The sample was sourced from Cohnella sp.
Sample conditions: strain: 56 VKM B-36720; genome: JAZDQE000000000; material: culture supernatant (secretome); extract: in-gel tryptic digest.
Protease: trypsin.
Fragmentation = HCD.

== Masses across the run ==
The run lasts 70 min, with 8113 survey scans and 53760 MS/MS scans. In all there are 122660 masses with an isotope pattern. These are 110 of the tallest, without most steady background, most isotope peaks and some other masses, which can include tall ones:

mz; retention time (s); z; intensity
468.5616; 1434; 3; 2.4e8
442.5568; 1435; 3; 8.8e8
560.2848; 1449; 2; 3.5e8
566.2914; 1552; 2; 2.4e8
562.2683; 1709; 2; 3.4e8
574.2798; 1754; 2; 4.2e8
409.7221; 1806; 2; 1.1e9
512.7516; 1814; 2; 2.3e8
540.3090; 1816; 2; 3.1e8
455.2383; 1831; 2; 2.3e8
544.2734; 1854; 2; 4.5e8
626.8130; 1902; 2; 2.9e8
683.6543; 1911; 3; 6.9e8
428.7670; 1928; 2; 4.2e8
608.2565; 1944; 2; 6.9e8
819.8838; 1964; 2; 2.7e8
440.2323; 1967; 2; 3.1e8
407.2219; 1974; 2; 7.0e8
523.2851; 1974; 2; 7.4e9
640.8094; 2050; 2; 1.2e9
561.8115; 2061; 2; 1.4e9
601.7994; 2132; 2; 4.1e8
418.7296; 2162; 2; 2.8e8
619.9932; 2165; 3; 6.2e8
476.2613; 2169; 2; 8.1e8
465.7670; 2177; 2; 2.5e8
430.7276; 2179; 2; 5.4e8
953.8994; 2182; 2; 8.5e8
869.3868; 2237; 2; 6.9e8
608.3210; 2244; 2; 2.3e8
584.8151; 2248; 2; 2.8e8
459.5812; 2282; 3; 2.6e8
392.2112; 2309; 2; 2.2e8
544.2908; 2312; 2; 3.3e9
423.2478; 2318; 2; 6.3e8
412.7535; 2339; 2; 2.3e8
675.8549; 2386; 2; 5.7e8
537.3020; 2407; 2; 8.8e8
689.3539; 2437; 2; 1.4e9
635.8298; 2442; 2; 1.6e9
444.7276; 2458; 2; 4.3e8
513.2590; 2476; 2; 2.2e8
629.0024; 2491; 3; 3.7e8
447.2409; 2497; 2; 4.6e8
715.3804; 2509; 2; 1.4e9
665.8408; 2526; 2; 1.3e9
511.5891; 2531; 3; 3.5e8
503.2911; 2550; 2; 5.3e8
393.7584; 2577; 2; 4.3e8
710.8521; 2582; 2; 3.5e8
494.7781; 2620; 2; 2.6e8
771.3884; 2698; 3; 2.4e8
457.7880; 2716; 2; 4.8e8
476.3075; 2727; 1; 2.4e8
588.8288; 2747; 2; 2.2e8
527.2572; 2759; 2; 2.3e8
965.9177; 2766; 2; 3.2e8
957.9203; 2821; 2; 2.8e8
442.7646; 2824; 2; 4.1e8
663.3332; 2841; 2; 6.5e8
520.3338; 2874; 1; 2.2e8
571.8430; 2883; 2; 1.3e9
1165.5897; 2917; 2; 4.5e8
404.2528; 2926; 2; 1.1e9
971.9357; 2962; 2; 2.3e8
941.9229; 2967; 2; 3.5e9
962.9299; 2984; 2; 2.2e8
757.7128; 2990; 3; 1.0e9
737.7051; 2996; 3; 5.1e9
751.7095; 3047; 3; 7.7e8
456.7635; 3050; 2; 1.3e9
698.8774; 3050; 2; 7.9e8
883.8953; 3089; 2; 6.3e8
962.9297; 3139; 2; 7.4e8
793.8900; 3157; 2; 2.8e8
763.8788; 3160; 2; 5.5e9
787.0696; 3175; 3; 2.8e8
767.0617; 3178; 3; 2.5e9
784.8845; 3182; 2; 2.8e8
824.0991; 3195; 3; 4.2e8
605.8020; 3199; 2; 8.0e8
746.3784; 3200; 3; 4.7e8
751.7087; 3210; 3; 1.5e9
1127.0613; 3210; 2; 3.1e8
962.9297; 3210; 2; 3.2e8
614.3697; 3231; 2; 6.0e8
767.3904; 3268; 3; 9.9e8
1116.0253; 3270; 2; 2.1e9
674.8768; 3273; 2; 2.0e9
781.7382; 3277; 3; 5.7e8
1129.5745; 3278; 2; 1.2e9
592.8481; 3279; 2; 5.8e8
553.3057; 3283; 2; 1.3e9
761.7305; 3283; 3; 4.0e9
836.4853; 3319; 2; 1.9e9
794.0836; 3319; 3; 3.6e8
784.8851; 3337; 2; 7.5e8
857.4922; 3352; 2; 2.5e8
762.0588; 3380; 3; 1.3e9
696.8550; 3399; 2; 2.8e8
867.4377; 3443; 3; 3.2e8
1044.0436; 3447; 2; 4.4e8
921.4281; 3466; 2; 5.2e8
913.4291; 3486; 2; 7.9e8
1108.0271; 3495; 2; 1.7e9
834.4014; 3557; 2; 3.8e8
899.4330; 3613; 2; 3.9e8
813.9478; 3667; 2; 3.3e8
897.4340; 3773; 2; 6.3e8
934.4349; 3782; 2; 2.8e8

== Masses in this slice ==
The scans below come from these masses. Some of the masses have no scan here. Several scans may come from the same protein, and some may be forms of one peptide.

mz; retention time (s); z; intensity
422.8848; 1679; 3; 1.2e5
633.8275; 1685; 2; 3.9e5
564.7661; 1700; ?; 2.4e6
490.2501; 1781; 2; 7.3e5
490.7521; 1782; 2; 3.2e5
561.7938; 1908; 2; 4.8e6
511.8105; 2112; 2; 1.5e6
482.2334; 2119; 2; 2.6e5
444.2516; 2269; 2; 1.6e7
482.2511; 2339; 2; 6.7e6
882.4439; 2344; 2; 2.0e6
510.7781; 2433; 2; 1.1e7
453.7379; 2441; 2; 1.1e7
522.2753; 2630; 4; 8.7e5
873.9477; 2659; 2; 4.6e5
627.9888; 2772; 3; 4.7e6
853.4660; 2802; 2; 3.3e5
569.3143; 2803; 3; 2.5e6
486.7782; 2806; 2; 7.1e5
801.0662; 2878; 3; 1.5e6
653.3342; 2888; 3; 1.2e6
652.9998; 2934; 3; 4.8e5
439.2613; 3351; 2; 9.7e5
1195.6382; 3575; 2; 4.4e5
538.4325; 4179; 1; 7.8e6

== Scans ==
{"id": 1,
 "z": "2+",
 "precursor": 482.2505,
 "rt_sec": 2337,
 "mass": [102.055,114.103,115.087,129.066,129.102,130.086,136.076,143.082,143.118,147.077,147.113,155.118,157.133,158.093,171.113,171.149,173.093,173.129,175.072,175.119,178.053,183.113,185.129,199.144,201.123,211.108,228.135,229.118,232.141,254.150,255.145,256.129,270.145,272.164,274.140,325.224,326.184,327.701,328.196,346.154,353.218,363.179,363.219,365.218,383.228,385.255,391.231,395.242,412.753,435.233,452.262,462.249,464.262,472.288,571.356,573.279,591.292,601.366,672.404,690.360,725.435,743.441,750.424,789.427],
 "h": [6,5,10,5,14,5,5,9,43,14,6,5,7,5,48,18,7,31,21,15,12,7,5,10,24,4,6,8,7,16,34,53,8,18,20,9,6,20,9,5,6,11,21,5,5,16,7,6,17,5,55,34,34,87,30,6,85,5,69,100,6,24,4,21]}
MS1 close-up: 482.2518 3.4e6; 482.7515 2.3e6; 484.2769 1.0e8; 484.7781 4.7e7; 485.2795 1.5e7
Fragment ions:
| m/z | ion |
|---|---|
| 690.360 | y6 |
| 591.292 | y5 |
| 256.129 | b3-H2O |
| 462.249 | y4 |
| 175.072 | b2 |
| 789.427 | y7 |
| 274.140 | b3 |
| 175.119 | y1 |
| 147.077 | a2 |
| 363.179 | y3 |
| 232.141 | y2 |
| 102.055 | imm(E) |
| 573.279 | y5-H2O |
| 158.093 | y1-NH3 |
| 346.154 | y3-NH3 |
Leading candidate: SSVVEVMGR
Probability: 0.99
Also possible: none found

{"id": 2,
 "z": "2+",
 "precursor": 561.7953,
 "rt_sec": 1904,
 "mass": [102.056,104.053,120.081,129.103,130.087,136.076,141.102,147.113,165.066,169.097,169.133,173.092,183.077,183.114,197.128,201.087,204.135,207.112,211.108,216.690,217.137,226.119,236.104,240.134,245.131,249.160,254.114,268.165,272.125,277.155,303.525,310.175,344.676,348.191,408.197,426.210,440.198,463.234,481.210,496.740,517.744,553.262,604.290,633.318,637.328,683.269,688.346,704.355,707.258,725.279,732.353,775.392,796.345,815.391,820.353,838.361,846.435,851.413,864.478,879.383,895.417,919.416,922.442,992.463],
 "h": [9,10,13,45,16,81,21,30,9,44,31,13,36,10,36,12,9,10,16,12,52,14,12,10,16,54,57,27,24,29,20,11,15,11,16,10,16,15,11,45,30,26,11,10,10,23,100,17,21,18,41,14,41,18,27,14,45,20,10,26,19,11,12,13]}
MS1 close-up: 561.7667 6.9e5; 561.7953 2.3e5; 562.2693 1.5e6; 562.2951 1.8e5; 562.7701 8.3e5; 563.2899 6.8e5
Fragment ions:
| m/z | ion |
|---|---|
| 136.076 | imm(Y) |
| 249.160 | a2 |
| 129.103 | y1-H2O |
| 846.435 | y10 |
| 496.740 | y11-NH3^2+ |
| 147.113 | y1 |
| 277.155 | b2 |
| 704.355 | b7 |
| 130.087 | y1-NH3 |
| 775.392 | y9 |
| 992.463 | y11-NH3 |
| 348.191 | b3 |
Leading candidate: IYAAGLDGGGTK
Probability: 0.65
Also possible: none found

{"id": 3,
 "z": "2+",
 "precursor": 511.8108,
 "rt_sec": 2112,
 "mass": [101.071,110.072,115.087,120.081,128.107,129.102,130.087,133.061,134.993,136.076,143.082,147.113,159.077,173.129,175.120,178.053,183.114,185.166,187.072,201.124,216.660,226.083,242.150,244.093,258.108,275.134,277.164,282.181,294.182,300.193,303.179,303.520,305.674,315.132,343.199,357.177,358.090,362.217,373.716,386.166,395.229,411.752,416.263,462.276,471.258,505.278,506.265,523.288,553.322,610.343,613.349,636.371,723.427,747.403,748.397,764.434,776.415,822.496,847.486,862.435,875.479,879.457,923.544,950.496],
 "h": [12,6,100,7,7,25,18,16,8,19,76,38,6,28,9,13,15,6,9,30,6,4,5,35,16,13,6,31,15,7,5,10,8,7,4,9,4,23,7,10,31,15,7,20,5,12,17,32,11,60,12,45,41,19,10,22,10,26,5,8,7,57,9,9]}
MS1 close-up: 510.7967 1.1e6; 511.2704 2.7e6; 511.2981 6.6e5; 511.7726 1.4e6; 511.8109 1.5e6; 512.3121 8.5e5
Fragment ions:
| m/z | ion |
|---|---|
| 610.343 | y5 |
| 723.427 | y6 |
| 282.181 | b3-H2O |
| 201.124 | b2 |
| 173.129 | a2 |
| 822.496 | y7 |
| 362.217 | y6^2+ |
| 462.276 | y8^2+ |
| 183.114 | b2-H2O |
| 411.752 | y7^2+ |
| 101.071 | imm(Q) |
| 553.322 | y4 |
| 923.544 | y8 |
| 175.120 | y1 |
| 305.674 | y5^2+ |
| 300.193 | b3 |
| 416.263 | y3 |
| 277.164 | y4^2+ |
| 110.072 | imm(H) |
| 303.179 | y2 |
Leading candidate: VTVLGHIQR
Probability: 0.99
Also possible: none found
Probable second peptide in the scan: AADQIQTFK (2+, m/z 511.27): b2 143.082, y1 147.113, b3 258.108, y2 294.182, b4 386.166, y3 395.229, y4 523.288, y5 636.371, y6 764.434, y7 879.457, y8 950.496

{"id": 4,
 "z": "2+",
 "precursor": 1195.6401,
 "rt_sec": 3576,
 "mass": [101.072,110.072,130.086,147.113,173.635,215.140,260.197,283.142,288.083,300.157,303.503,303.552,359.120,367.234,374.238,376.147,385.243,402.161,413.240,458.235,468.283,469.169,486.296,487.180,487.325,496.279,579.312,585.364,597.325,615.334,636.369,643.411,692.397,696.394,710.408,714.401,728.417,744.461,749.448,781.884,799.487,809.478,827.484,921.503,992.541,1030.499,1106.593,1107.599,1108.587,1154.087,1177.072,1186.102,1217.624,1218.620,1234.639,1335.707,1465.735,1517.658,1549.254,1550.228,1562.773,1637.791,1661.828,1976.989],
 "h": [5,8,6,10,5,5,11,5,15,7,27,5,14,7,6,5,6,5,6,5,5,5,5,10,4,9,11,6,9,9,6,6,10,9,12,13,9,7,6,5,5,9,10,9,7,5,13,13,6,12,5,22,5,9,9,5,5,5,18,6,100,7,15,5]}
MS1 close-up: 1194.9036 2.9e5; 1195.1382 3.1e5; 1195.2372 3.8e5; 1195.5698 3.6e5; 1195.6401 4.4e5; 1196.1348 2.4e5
Fragment ions:
| m/z | ion |
|---|---|
| 1562.773 | y15 |
| 1186.102 | prec-H2O^2+ |
| 1661.828 | y16 |
| 710.408 | b7-H2O |
| 260.197 | y2 |
| 147.113 | y1 |
| 827.484 | b8 |
| 615.334 | b6 |
| 728.417 | b7 |
| 597.325 | b6-H2O |
| 496.279 | b5-H2O |
| 809.478 | b8-H2O |
| 300.157 | b3 |
| 744.461 | y8 |
| 374.238 | y4 |
| 643.411 | y7 |
| 413.240 | b4 |
| 130.086 | y1-NH3 |
| 385.243 | a4 |
| 101.072 | imm(Q) |
| 781.884 | y15^2+ |
| 215.140 | a2 |
| 799.487 | a8 |
| 1465.735 | y14 |
| 1976.989 | y19 |
| 487.325 | y5 |
Leading candidate: Q[+0.9840]LGITTLVPEDDYAQTGVIGGLK isolated at M+1
Probability: 0.90
Also possible: none found

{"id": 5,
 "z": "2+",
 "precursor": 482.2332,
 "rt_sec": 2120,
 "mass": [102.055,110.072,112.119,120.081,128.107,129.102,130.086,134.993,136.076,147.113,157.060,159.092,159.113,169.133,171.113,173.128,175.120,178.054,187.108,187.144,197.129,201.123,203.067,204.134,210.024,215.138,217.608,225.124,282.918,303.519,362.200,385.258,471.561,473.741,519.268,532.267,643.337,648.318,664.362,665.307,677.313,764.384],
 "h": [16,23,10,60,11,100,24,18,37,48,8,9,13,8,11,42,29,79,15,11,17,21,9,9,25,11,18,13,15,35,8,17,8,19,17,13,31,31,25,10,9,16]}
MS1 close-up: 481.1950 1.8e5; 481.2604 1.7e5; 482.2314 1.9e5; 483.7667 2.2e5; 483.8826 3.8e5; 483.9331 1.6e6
Fragment ions: no assignments
Leading candidate: none found

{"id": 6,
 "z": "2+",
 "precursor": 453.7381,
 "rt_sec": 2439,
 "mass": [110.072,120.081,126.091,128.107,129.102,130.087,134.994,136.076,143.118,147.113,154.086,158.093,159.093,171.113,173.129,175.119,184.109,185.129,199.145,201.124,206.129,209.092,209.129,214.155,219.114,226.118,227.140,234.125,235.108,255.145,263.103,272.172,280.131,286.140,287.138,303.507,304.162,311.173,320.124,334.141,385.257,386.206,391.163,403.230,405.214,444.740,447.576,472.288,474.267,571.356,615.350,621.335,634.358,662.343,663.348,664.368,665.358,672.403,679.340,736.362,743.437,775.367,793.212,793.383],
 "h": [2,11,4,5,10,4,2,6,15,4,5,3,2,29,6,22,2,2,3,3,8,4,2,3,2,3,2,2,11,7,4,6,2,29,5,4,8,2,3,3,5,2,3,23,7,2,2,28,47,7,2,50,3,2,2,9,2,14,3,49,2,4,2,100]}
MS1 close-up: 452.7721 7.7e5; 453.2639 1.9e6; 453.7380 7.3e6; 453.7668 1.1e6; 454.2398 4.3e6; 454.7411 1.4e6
Fragment ions:
| m/z | ion |
|---|---|
| 793.383 | y7 |
| 621.335 | y5 |
| 736.362 | y6 |
| 474.267 | y4 |
| 286.140 | b3 |
| 171.113 | b2 |
| 403.230 | y3 |
| 175.119 | y1 |
| 143.118 | a2 |
| 120.081 | imm(F) |
| 235.108 | int DF-CO |
| 304.162 | y2 |
| 287.138 | y2-NH3 |
| 263.103 | int DF |
| 775.367 | y7-H2O |
| 320.124 | int GDF |
| 391.163 | int GDFA |
| 334.141 | int DFA |
| 158.093 | y1-NH3 |
| 219.114 | int FA |
| 386.206 | y3-NH3 |
| 311.173 | y5^2+ |
Leading candidate: LGDFAVER
Probability: 0.99
Also possible: none found

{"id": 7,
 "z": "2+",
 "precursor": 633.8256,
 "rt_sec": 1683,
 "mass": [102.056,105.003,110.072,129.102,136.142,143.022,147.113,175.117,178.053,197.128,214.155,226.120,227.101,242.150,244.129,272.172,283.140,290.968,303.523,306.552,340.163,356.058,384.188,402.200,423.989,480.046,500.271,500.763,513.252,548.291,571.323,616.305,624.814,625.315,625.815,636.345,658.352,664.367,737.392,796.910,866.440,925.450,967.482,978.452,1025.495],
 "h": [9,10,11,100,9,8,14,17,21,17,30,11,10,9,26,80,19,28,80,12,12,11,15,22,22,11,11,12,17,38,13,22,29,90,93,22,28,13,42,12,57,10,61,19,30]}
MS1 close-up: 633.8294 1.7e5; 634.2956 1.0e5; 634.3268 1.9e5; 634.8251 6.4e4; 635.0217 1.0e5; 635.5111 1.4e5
Fragment ions:
| m/z | ion |
|---|---|
| 625.815 | prec-NH3^2+ M+1 |
| 625.315 | prec-NH3^2+ |
| 272.172 | y2 |
| 866.440 | b8 |
| 1025.495 | y9 |
| 214.155 | a2 |
| 624.814 | prec-H2O^2+ |
| 658.352 | y6 |
| 978.452 | b9-NH3 |
| 513.252 | y9^2+ |
| 175.117 | y1 |
| 384.188 | y3-NH3 |
| 571.323 | y5 |
| 340.163 | b6-NH3^2+ |
| 110.072 | imm(H) |
| 242.150 | b2 |
| 102.056 | imm(E) |
Leading candidate: QITEHSGIEPR
Probability: 0.98
Also possible: none found

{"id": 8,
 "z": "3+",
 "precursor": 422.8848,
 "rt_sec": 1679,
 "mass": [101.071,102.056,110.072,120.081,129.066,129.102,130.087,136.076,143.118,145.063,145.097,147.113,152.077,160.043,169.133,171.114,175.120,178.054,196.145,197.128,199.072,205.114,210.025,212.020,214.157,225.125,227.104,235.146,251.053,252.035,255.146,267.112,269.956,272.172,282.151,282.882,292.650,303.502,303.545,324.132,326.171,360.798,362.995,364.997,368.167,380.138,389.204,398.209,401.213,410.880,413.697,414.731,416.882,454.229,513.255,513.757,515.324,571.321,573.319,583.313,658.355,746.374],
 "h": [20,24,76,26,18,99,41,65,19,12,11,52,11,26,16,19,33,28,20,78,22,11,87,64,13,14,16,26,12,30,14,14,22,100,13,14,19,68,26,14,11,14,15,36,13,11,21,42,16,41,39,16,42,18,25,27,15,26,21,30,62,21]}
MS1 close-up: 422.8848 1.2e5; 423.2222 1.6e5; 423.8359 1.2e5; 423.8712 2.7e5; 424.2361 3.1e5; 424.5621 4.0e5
Same neutral mass as scan 7, in a different charge state and at about the same time. The peaks in common include that scan's y1, y2, y5, y6 and y9^2+.
Fragment ions:
| m/z | ion |
|---|---|
| 272.172 | y2 |
| 110.072 | imm(H) |
| 658.355 | y6 |
| 416.882 | prec-H2O^3+ |
| 398.209 | y7^2+ |
| 175.120 | y1 |
| 513.757 | y9^2+ M+1 |
| 571.321 | y5 |
| 513.255 | y9^2+ |
| 102.056 | imm(E) |
| 389.204 | y7-H2O^2+ |
| 101.071 | a1 |
| 454.229 | b4-H2O |
| 401.213 | y3 |
| 225.125 | b2-NH3 |
| 255.146 | y2-NH3 |
| 214.157 | a2 |
| 326.171 | b3-NH3 |
Leading candidate: QITEHSGIEPR
Probability: 0.99
Also possible: none found

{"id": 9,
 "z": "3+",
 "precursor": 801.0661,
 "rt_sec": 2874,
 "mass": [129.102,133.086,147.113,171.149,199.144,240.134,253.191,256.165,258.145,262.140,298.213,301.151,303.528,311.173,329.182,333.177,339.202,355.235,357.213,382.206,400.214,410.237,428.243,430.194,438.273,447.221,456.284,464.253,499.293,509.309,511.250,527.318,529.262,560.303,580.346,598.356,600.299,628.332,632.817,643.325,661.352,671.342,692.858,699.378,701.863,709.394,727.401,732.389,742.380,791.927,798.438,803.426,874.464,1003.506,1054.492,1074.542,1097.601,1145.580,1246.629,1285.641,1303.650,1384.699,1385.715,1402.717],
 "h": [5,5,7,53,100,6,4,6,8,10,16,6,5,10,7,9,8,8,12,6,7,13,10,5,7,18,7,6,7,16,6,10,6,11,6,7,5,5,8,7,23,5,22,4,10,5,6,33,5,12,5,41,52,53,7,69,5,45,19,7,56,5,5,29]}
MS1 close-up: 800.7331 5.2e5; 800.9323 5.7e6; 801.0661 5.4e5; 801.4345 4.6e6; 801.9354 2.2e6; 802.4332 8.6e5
Fragment ions: no assignments
Leading candidate: no peptide assigned

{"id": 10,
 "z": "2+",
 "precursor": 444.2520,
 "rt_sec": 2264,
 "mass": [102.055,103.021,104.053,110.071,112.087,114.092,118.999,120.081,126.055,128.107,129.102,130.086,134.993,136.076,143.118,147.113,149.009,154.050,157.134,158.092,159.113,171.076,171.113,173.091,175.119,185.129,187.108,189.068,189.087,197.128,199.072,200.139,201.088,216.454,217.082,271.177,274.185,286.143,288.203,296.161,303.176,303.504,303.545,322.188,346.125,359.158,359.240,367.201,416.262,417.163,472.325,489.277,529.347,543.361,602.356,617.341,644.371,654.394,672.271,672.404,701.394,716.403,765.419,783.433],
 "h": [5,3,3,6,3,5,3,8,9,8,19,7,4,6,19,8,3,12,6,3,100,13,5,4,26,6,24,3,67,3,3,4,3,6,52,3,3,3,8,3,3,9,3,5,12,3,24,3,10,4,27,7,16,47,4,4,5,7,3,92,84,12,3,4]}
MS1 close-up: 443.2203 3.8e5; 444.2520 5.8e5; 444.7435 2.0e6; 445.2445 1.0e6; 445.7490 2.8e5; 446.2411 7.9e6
Fragment ions:
| m/z | ion |
|---|---|
| 159.113 | a2 |
| 701.394 | y6 |
| 175.119 | y1 |
| 187.108 | b2 |
| 529.347 | y4 |
| 416.262 | y3 |
| 644.371 | y5 |
| 783.433 | y7-NH3 |
| 303.176 | y2 |
| 158.092 | y1-NH3 |
| 359.158 | b4 |
| 112.087 | imm(R-NH3) |
Leading candidate: SVGDIIQR
Probability: 0.99
Also possible: none found
Probable second peptide in the scan: SEEALALR (2+, m/z 444.74): b2 217.082, y2 288.203, b3 346.125, y3 359.240, b4 417.163, y4 472.325, y5 543.361, y6 672.404

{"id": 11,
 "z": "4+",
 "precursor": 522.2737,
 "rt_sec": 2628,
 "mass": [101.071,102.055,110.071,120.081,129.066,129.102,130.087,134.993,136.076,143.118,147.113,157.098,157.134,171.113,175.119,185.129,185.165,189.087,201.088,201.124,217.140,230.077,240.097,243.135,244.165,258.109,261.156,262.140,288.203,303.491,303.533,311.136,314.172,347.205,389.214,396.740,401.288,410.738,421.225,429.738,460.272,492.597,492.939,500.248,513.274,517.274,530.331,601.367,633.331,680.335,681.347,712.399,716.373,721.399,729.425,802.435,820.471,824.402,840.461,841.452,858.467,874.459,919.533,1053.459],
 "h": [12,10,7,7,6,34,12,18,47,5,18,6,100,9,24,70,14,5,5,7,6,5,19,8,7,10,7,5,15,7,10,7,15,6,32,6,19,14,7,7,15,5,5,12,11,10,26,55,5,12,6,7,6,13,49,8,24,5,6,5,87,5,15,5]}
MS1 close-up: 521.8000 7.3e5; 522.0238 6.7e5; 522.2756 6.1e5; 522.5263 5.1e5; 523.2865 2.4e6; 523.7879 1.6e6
Fragment ions:
| m/z | ion |
|---|---|
| 136.076 | imm(Y) |
| 129.102 | y1-H2O |
| 389.214 | y4 |
| 820.471 | b8 |
| 147.113 | y1 |
| 460.272 | b9^2+ |
| 919.533 | b9 |
| 410.738 | b8^2+ |
| 721.399 | b7 |
| 500.248 | y5-NH3 |
| 101.071 | imm(Q) |
| 130.087 | y1-NH3 |
| 680.335 | y6 |
| 517.274 | y5 |
| 261.156 | y2 |
| 110.071 | imm(H) |
| 230.077 | int GGD |
| 1053.459 | y11 |
Leading candidate: KHGIDGLVVIGGDGSYQGANK isolated at M+1
Probability: 0.99
Also possible: none found

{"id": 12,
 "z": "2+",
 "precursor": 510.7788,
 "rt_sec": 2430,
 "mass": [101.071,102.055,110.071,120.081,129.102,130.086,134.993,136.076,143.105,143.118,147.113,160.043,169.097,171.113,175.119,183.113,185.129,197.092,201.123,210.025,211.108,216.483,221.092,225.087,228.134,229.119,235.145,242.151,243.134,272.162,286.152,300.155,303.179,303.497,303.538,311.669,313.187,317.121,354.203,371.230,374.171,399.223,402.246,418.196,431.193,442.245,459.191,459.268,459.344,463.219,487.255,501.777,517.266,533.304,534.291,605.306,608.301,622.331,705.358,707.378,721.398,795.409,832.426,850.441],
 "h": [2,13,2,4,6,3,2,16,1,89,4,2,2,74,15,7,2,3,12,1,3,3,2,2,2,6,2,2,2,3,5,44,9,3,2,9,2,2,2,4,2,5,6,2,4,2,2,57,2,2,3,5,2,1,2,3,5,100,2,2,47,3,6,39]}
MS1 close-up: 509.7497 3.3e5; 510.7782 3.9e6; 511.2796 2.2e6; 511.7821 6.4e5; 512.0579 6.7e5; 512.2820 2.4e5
Fragment ions:
| m/z | ion |
|---|---|
| 622.331 | y5 |
| 143.118 | a2 |
| 171.113 | b2 |
| 459.268 | y4 |
| 721.398 | y6 |
| 300.155 | b3 |
| 850.441 | y7 |
| 136.076 | imm(Y) |
| 175.119 | y1 |
| 102.055 | imm(E) |
| 201.123 | int EV-CO |
| 303.179 | y2 |
| 311.669 | y5^2+ |
| 832.426 | y7-H2O |
| 229.119 | int EV |
| 402.246 | y3 |
| 286.152 | y2-NH3 |
| 399.223 | b4 |
| 501.777 | prec-H2O^2+ |
| 371.230 | a4 |
| 605.306 | y5-NH3 |
| 211.108 | int EV-H2O |
| 272.162 | a3 |
| 442.245 | y4-NH3 |
| 243.134 | int LE |
| 221.092 | int YG |
| 101.071 | imm(Q) |
| 228.134 | int VQ |
Leading candidate: GLEVYGVQR
Probability: 0.99
Also possible: none found

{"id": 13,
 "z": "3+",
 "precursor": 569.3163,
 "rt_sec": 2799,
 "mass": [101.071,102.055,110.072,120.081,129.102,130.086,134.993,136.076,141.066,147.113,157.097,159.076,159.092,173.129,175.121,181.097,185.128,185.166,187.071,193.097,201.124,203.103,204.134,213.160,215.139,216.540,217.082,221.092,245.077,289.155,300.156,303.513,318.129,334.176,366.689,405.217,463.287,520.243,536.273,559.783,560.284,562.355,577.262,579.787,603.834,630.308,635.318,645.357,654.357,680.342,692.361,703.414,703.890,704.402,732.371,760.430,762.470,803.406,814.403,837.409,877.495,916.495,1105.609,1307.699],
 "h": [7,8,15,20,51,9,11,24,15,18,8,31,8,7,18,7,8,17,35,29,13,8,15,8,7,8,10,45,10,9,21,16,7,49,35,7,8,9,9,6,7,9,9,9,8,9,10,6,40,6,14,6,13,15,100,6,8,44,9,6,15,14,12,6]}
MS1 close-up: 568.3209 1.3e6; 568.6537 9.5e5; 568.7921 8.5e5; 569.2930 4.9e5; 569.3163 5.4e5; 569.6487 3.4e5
Fragment ions:
| m/z | ion |
|---|---|
| 129.102 | y1-H2O |
| 654.357 | y12^2+ |
| 187.071 | b2 |
| 159.076 | a2 |
| 300.156 | b3 |
| 147.113 | y1 |
| 877.495 | y8 |
| 703.890 | y13^2+ |
| 1105.609 | y10 |
| 130.086 | y1-NH3 |
| 562.355 | y5 |
| 762.470 | y7 |
| 463.287 | y4 |
| 603.834 | y11^2+ |
| 318.129 | int TTD |
| 645.357 | y12-H2O^2+ |
| 760.430 | y14^2+ |
| 1307.699 | y12 |
Leading candidate: GQ[+0.9840]LVTTDIDTVVSTKK
Probability: 0.90
Also possible: none found

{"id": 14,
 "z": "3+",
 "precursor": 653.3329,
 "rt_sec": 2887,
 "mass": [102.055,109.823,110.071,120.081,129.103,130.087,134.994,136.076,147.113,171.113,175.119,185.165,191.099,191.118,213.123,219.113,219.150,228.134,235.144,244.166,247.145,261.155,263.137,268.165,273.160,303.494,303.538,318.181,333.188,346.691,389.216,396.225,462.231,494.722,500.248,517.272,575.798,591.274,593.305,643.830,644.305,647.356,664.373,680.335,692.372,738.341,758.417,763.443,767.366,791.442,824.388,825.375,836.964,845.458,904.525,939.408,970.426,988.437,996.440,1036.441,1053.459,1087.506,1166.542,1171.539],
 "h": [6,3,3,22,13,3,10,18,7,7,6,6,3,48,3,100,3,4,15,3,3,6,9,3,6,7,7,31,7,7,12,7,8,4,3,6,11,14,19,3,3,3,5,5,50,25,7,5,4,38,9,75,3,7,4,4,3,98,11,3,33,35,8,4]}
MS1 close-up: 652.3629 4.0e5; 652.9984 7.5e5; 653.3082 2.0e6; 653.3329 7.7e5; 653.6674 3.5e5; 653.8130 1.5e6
Fragment ions:
| m/z | ion |
|---|---|
| 692.372 | b7 |
| 791.442 | b8 |
| 1053.459 | y11 |
| 593.305 | b6 |
| 136.076 | imm(Y) |
| 129.103 | y1-H2O |
| 389.216 | y4 |
| 996.440 | y10 |
| 824.388 | y8 |
| 1166.542 | y12 |
| 346.691 | b7^2+ |
| 147.113 | y1 |
| 396.225 | b8^2+ |
| 517.272 | y5 |
| 261.155 | y2 |
| 664.373 | a7 |
| 763.443 | a8 |
| 680.335 | y6 |
| 767.366 | y7 |
| 228.134 | int IGG |
| 904.525 | b9 |
| 939.408 | y9 |
| 130.087 | y1-NH3 |
| 1036.441 | y11-NH3 |
| 500.248 | y5-NH3 |
| 110.071 | imm(H) |
Leading candidate: HGIDGLVVIGGDGSYQGANK isolated at M+1
Probability: 0.99
Also possible: none found

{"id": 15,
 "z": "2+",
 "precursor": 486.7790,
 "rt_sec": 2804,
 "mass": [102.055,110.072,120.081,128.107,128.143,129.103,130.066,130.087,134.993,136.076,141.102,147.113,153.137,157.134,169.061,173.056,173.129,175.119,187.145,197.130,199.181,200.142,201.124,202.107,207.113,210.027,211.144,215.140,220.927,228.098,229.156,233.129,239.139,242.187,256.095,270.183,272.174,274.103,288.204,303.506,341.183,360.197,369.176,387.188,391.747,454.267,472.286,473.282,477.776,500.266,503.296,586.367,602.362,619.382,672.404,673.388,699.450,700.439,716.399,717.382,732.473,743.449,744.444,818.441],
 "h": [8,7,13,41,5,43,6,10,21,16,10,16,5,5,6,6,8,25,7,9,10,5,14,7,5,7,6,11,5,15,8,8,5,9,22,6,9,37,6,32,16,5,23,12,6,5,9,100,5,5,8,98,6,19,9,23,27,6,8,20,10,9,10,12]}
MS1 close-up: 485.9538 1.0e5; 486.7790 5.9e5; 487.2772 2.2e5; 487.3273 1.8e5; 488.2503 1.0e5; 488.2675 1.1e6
Fragment ions:
| m/z | ion |
|---|---|
| 473.282 | y4 |
| 586.367 | y5 |
| 274.103 | b3 |
| 699.450 | y6 |
| 175.119 | y1 |
| 369.176 | b4-H2O |
| 256.095 | b3-H2O |
| 387.188 | b4 |
| 288.204 | y2 |
| 391.747 | y7-H2O^2+ |
| 173.056 | b2 |
| 477.776 | prec-H2O^2+ |
| 500.266 | b5 |
Leading candidate: DGTLIGQLR
Probability: 0.95
Also possible: none found

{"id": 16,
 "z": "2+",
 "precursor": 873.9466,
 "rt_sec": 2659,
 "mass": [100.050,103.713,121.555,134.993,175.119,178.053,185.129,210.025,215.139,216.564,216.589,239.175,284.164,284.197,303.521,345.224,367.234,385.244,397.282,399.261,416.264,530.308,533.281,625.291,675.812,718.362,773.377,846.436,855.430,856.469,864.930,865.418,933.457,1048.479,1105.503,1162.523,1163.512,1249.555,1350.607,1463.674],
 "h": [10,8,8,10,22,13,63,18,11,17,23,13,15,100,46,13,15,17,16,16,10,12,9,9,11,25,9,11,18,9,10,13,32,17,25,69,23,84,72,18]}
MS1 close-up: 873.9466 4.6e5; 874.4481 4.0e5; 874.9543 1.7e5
Fragment ions:
| m/z | ion |
|---|---|
| 284.197 | b3 |
| 1249.555 | y13 |
| 1350.607 | y14 |
| 1162.523 | y12 |
| 185.129 | b2 |
| 933.457 | y9 |
| 718.362 | y7 |
| 1105.503 | y11 |
| 175.119 | y1 |
| 1463.674 | y15 |
| 1048.479 | y10 |
| 385.244 | int AVLT |
| 397.282 | b4 |
| 345.224 | y3 |
| 865.418 | prec-NH3^2+ |
| 530.308 | y5 |
| 846.436 | y8 |
| 675.812 | y14^2+ |
| 215.139 | int LT |
| 416.264 | y4 |
| 864.930 | prec-H2O^2+ |
| 625.291 | y13^2+ |
| 773.377 | y16-NH3^2+ |
Leading candidate: IAVLTSGGDSQGMNAAVR
Probability: 0.99
Also possible: none found

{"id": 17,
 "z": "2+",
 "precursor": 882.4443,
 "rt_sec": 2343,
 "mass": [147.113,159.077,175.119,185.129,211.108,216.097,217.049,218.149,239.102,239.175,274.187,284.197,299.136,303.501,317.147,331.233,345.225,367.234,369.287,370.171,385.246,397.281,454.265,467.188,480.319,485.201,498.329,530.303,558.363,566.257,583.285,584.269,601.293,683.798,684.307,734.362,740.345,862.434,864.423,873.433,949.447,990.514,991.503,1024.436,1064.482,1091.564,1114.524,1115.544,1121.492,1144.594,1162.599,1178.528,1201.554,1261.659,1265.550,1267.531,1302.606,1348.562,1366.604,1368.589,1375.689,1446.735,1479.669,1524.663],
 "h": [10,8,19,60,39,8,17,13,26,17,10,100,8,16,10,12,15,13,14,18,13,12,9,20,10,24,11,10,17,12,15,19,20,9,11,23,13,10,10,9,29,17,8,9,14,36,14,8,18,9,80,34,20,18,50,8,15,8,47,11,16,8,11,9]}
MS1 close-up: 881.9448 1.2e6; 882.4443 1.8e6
Fragment ions:
| m/z | ion |
|---|---|
| 284.197 | b3 |
| 185.129 | b2 |
| 1265.550 | y13 |
| 1366.604 | y14 |
| 1178.528 | y12 |
| 949.447 | y9 |
| 734.362 | y7 |
| 1201.554 | y13-CH4SO |
| 175.119 | y1 |
| 1121.492 | y11 |
| 1302.606 | y14-CH4SO |
| 345.225 | y3 |
| 369.287 | a4 |
| 1064.482 | y10 |
| 1114.524 | y12-CH4SO |
| 385.246 | int AVLT |
| 740.345 | y15^2+ |
| 397.281 | b4 |
| 498.329 | b5 |
| 1479.669 | y15 |
| 530.303 | y5 |
| 274.187 | y2 |
| 480.319 | b5-H2O |
| 862.434 | y8 |
| 683.798 | y14^2+ |
| 873.433 | prec-NH3^2+ |
| 216.097 | int SQ |
Leading candidate: IAVLTSGGDSQGM[+15.9949]NAAVR isolated at M+1
Probability: 0.99
Also possible: none found

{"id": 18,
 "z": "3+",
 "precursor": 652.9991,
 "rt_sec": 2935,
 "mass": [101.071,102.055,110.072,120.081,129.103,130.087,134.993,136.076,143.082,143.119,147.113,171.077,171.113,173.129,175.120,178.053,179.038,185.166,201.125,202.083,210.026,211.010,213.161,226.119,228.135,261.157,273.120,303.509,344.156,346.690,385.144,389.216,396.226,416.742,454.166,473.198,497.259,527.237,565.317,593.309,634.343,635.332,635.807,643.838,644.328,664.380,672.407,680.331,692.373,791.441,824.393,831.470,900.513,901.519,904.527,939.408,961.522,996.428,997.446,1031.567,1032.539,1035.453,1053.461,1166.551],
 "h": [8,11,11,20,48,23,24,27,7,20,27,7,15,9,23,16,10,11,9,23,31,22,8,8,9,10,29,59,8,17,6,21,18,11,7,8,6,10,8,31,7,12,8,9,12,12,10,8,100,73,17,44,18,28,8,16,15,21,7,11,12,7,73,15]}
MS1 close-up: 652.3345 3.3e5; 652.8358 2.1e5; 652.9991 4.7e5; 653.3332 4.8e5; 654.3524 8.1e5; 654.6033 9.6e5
Fragment ions:
| m/z | ion |
|---|---|
| 692.373 | b7 |
| 791.441 | b8 |
| 1053.461 | y11 |
| 129.103 | y1-H2O |
| 593.309 | b6 |
| 147.113 | y1 |
| 136.076 | imm(Y) |
| 130.087 | y1-NH3 |
| 389.216 | y4 |
| 996.428 | y10 |
| 143.119 | int GI-CO |
| 396.226 | b8^2+ |
| 346.690 | b7^2+ |
| 824.393 | y8 |
| 939.408 | y9 |
| 171.113 | int GI |
| 1166.551 | y12 |
| 664.380 | a7 |
| 185.166 | int LV-CO |
| 110.072 | imm(H) |
| 261.157 | y2 |
| 527.237 | y11^2+ |
| 228.135 | int IGG |
| 680.331 | y6 |
| 101.071 | imm(Q) |
| 213.161 | int LV |
| 904.527 | b9 |
| 1035.453 | y11-H2O |
Leading candidate: HGIDGLVVIGGDGSYQGANK
Probability: 0.99
Also possible: none found

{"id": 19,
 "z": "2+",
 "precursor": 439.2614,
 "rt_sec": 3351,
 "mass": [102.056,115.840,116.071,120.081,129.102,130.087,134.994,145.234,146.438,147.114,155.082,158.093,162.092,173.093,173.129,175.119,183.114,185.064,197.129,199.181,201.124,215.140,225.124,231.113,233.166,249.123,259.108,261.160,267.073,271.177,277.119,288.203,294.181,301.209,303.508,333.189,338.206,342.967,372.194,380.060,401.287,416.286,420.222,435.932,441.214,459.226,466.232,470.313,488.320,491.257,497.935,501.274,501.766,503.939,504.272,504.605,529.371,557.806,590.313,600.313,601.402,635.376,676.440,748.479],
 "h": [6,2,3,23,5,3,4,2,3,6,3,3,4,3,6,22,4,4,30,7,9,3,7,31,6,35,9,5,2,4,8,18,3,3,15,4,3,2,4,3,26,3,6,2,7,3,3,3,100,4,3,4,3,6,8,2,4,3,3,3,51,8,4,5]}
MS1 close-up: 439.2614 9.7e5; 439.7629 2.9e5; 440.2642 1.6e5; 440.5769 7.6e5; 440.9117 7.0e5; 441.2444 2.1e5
Fragment ions:
| m/z | ion |
|---|---|
| 488.320 | y4 |
| 120.081 | imm(F) |
| 175.119 | y1 |
| 288.203 | y2 |
| 635.376 | y5 |
| 225.124 | b2-H2O |
| 102.056 | a1 |
| 748.479 | y6 |
| 271.177 | y2-NH3 |
| 372.194 | b3-H2O |
| 590.313 | b5 |
| 158.093 | y1-NH3 |
| 215.140 | a2 |
| 470.313 | y4-H2O |
Leading candidate: EIFLSLR
Probability: 0.65
Also possible: EIFSLLR [0.15]

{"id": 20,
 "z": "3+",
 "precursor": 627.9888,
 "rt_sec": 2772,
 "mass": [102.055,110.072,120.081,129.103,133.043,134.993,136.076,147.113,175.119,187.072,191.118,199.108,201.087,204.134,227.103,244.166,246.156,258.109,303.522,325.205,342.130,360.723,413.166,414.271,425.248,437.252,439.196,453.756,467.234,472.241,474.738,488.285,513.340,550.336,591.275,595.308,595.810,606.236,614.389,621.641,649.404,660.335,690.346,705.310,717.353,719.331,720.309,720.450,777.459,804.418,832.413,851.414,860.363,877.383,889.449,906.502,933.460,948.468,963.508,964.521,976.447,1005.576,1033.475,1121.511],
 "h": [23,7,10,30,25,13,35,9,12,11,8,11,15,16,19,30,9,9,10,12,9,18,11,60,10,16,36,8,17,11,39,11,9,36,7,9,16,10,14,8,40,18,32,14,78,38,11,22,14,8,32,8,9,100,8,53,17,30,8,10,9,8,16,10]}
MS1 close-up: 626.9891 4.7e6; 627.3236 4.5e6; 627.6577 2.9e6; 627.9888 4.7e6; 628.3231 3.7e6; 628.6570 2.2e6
Fragment ions:
| m/z | ion |
|---|---|
| 877.383 | y8 |
| 717.353 | y7 |
| 906.502 | b9 |
| 649.404 | b6 |
| 439.196 | y8^2+ |
| 550.336 | b5 |
| 133.043 | imm(C(cam)) |
| 102.055 | imm(E) |
| 720.450 | b7 |
| 360.723 | b7^2+ |
| 660.335 | y6 |
| 1033.475 | y10 |
| 437.252 | b4 |
| 201.087 | int AE |
| 175.119 | y1 |
| 325.205 | b6^2+ |
| 488.285 | y4 |
| 187.072 | int EG |
| 425.248 | b8^2+ |
| 258.109 | int AEG |
| 860.363 | y8-NH3 |
| 246.156 | y2 |
| 976.447 | y9 |
| 1005.576 | b10 |
| 453.756 | b9^2+ |
| 110.072 | imm(H) |
Leading candidate: HSIVIVAEGVC[+57.0215]GGDEIAR
Probability: 0.99
Also possible: none found
Probable second peptide in the scan: AFKDEVPEGEYTVPLGK (3+, m/z 626.99): y1 147.113, y2 204.134, y4 414.271, y5 513.340, b5 591.275, y6 614.389, b6 690.346

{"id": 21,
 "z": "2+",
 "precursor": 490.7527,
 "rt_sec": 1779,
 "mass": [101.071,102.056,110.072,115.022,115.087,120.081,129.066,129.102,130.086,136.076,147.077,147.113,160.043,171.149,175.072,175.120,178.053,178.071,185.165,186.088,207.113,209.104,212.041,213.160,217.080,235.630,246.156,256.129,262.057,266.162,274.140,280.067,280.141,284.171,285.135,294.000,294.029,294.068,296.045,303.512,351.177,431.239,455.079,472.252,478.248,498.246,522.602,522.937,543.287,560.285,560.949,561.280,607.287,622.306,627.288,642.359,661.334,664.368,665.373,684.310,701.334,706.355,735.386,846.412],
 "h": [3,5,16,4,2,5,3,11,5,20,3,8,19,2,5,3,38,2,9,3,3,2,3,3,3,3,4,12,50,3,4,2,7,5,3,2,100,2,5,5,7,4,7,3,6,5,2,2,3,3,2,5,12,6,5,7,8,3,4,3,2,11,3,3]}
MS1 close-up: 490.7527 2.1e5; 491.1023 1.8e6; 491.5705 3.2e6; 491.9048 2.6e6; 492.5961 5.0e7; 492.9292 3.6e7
Fragment ions:
| m/z | ion |
|---|---|
| 256.129 | b3-H2O |
| 607.287 | y5 |
| 706.355 | y6 |
| 642.359 | y6-CH4SO |
| 478.248 | y4 |
| 102.056 | imm(E) |
| 175.072 | b2 |
| 274.140 | b3 |
| 543.287 | y5-CH4SO |
| 147.077 | a2 |
| 175.120 | y1 |
Leading candidate: SSVVEVM[+15.9949]GR isolated at M+1
Probability: 0.70
Also possible: none found

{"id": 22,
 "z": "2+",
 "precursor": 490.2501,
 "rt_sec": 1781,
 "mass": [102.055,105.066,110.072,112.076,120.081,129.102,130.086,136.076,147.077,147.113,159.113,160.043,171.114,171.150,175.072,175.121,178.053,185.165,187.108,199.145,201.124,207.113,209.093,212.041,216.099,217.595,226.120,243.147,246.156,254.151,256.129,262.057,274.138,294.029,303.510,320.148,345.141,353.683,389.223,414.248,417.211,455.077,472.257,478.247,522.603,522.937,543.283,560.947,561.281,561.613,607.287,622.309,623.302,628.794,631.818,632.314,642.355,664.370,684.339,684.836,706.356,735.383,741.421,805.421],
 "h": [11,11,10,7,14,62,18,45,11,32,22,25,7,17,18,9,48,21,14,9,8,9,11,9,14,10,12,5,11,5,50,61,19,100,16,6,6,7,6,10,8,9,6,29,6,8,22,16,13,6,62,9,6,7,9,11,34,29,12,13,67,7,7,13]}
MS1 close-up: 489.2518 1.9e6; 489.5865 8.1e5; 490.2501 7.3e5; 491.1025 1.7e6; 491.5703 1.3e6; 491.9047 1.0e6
Against scan 1, the neutral mass is about 16.00 Da heavier. The peaks in common include that scan's b2, b3 and y1. Shifted by that mass: scan 1's y4 to 478.247, y5 to 607.287, y6 to 706.356, y7 to 805.421.
Fragment ions:
| m/z | ion |
|---|---|
| 706.356 | y6 |
| 607.287 | y5 |
| 256.129 | b3-H2O |
| 642.355 | y6-CH4SO |
| 478.247 | y4 |
| 274.138 | b3 |
| 175.072 | b2 |
| 805.421 | y7 |
| 102.055 | imm(E) |
| 147.077 | a2 |
| 414.248 | y4-CH4SO |
| 175.121 | y1 |
| 353.683 | y6^2+ |
Leading candidate: SSVVEVM[+15.9949]GR
Probability: 0.99
Also possible: none found

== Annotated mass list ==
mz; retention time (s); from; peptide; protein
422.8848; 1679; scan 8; QITEHSGIEPR; pfkA
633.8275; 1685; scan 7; QITEHSGIEPR; pfkA
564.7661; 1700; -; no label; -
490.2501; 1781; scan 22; SSVVEVM[+15.9949]GR; pfkA
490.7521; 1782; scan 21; SSVVEVM[+15.9949]GR isolated at M+1 (uncertain); pfkA, if the peptide is right
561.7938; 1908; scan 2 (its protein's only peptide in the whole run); IYAAGLDGGGTK (uncertain); BadF/BadG/BcrA/BcrD ATPase family protein (A0ABT6TPK1), if the peptide is right (rests on one peptide)
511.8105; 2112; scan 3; VTVLGHIQR; pfkA
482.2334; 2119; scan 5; no label; -
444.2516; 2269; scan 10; SVGDIIQR; pfkA
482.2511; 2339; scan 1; SSVVEVMGR; pfkA
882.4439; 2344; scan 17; IAVLTSGGDSQGM[+15.9949]NAAVR isolated at M+1; pfkA
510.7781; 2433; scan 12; GLEVYGVQR; pfkA
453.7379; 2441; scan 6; LGDFAVER; pfkA
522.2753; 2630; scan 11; KHGIDGLVVIGGDGSYQGANK isolated at M+1; pfkA
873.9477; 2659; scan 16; IAVLTSGGDSQGMNAAVR; pfkA
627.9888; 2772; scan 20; HSIVIVAEGVC[+57.0215]GGDEIAR; pfkA
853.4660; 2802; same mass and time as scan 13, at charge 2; GQ[+0.9840]LVTTDIDTVVSTKK; pfkA
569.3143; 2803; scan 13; GQ[+0.9840]LVTTDIDTVVSTKK; pfkA
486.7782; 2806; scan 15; DGTLIGQLR; Transglycosylase domain-containing protein (A0ABT6TI07)
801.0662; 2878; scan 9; no label; -
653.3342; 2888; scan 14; HGIDGLVVIGGDGSYQGANK isolated at M+1; pfkA
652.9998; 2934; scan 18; HGIDGLVVIGGDGSYQGANK; pfkA
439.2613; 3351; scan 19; EIFLSLR (uncertain); Transglycosylase domain-containing protein (A0ABT6TI07), if the peptide is right
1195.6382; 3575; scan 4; Q[+0.9840]LGITTLVPEDDYAQTGVIGGLK isolated at M+1; Transglycosylase domain-containing protein (A0ABT6TI07)
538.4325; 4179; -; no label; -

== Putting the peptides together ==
- Scans 1, 3, 6, 7, 8, 10, 11, 12, 13, 14, 16, 17, 18, 20 and 22: 11 peptides of ATP-dependent 6-phosphofructokinase (pfkA, A0ABT6TF56, Cohnella hashimotonis). These scans cover residues 7-24, 34-42, 59-66, 94-114, 166-174, 218-255, 270-277 and 292-307 of its 322 residues. Scan 21 may belong here too.
- Scans 4 and 15: 2 peptides of Transglycosylase domain-containing protein (KB449_15920, A0ABT6TI07, Cohnella hashimotonis). These scans cover residues 84-92 and 515-537 of its 1051 residues. Scan 19 may belong here too.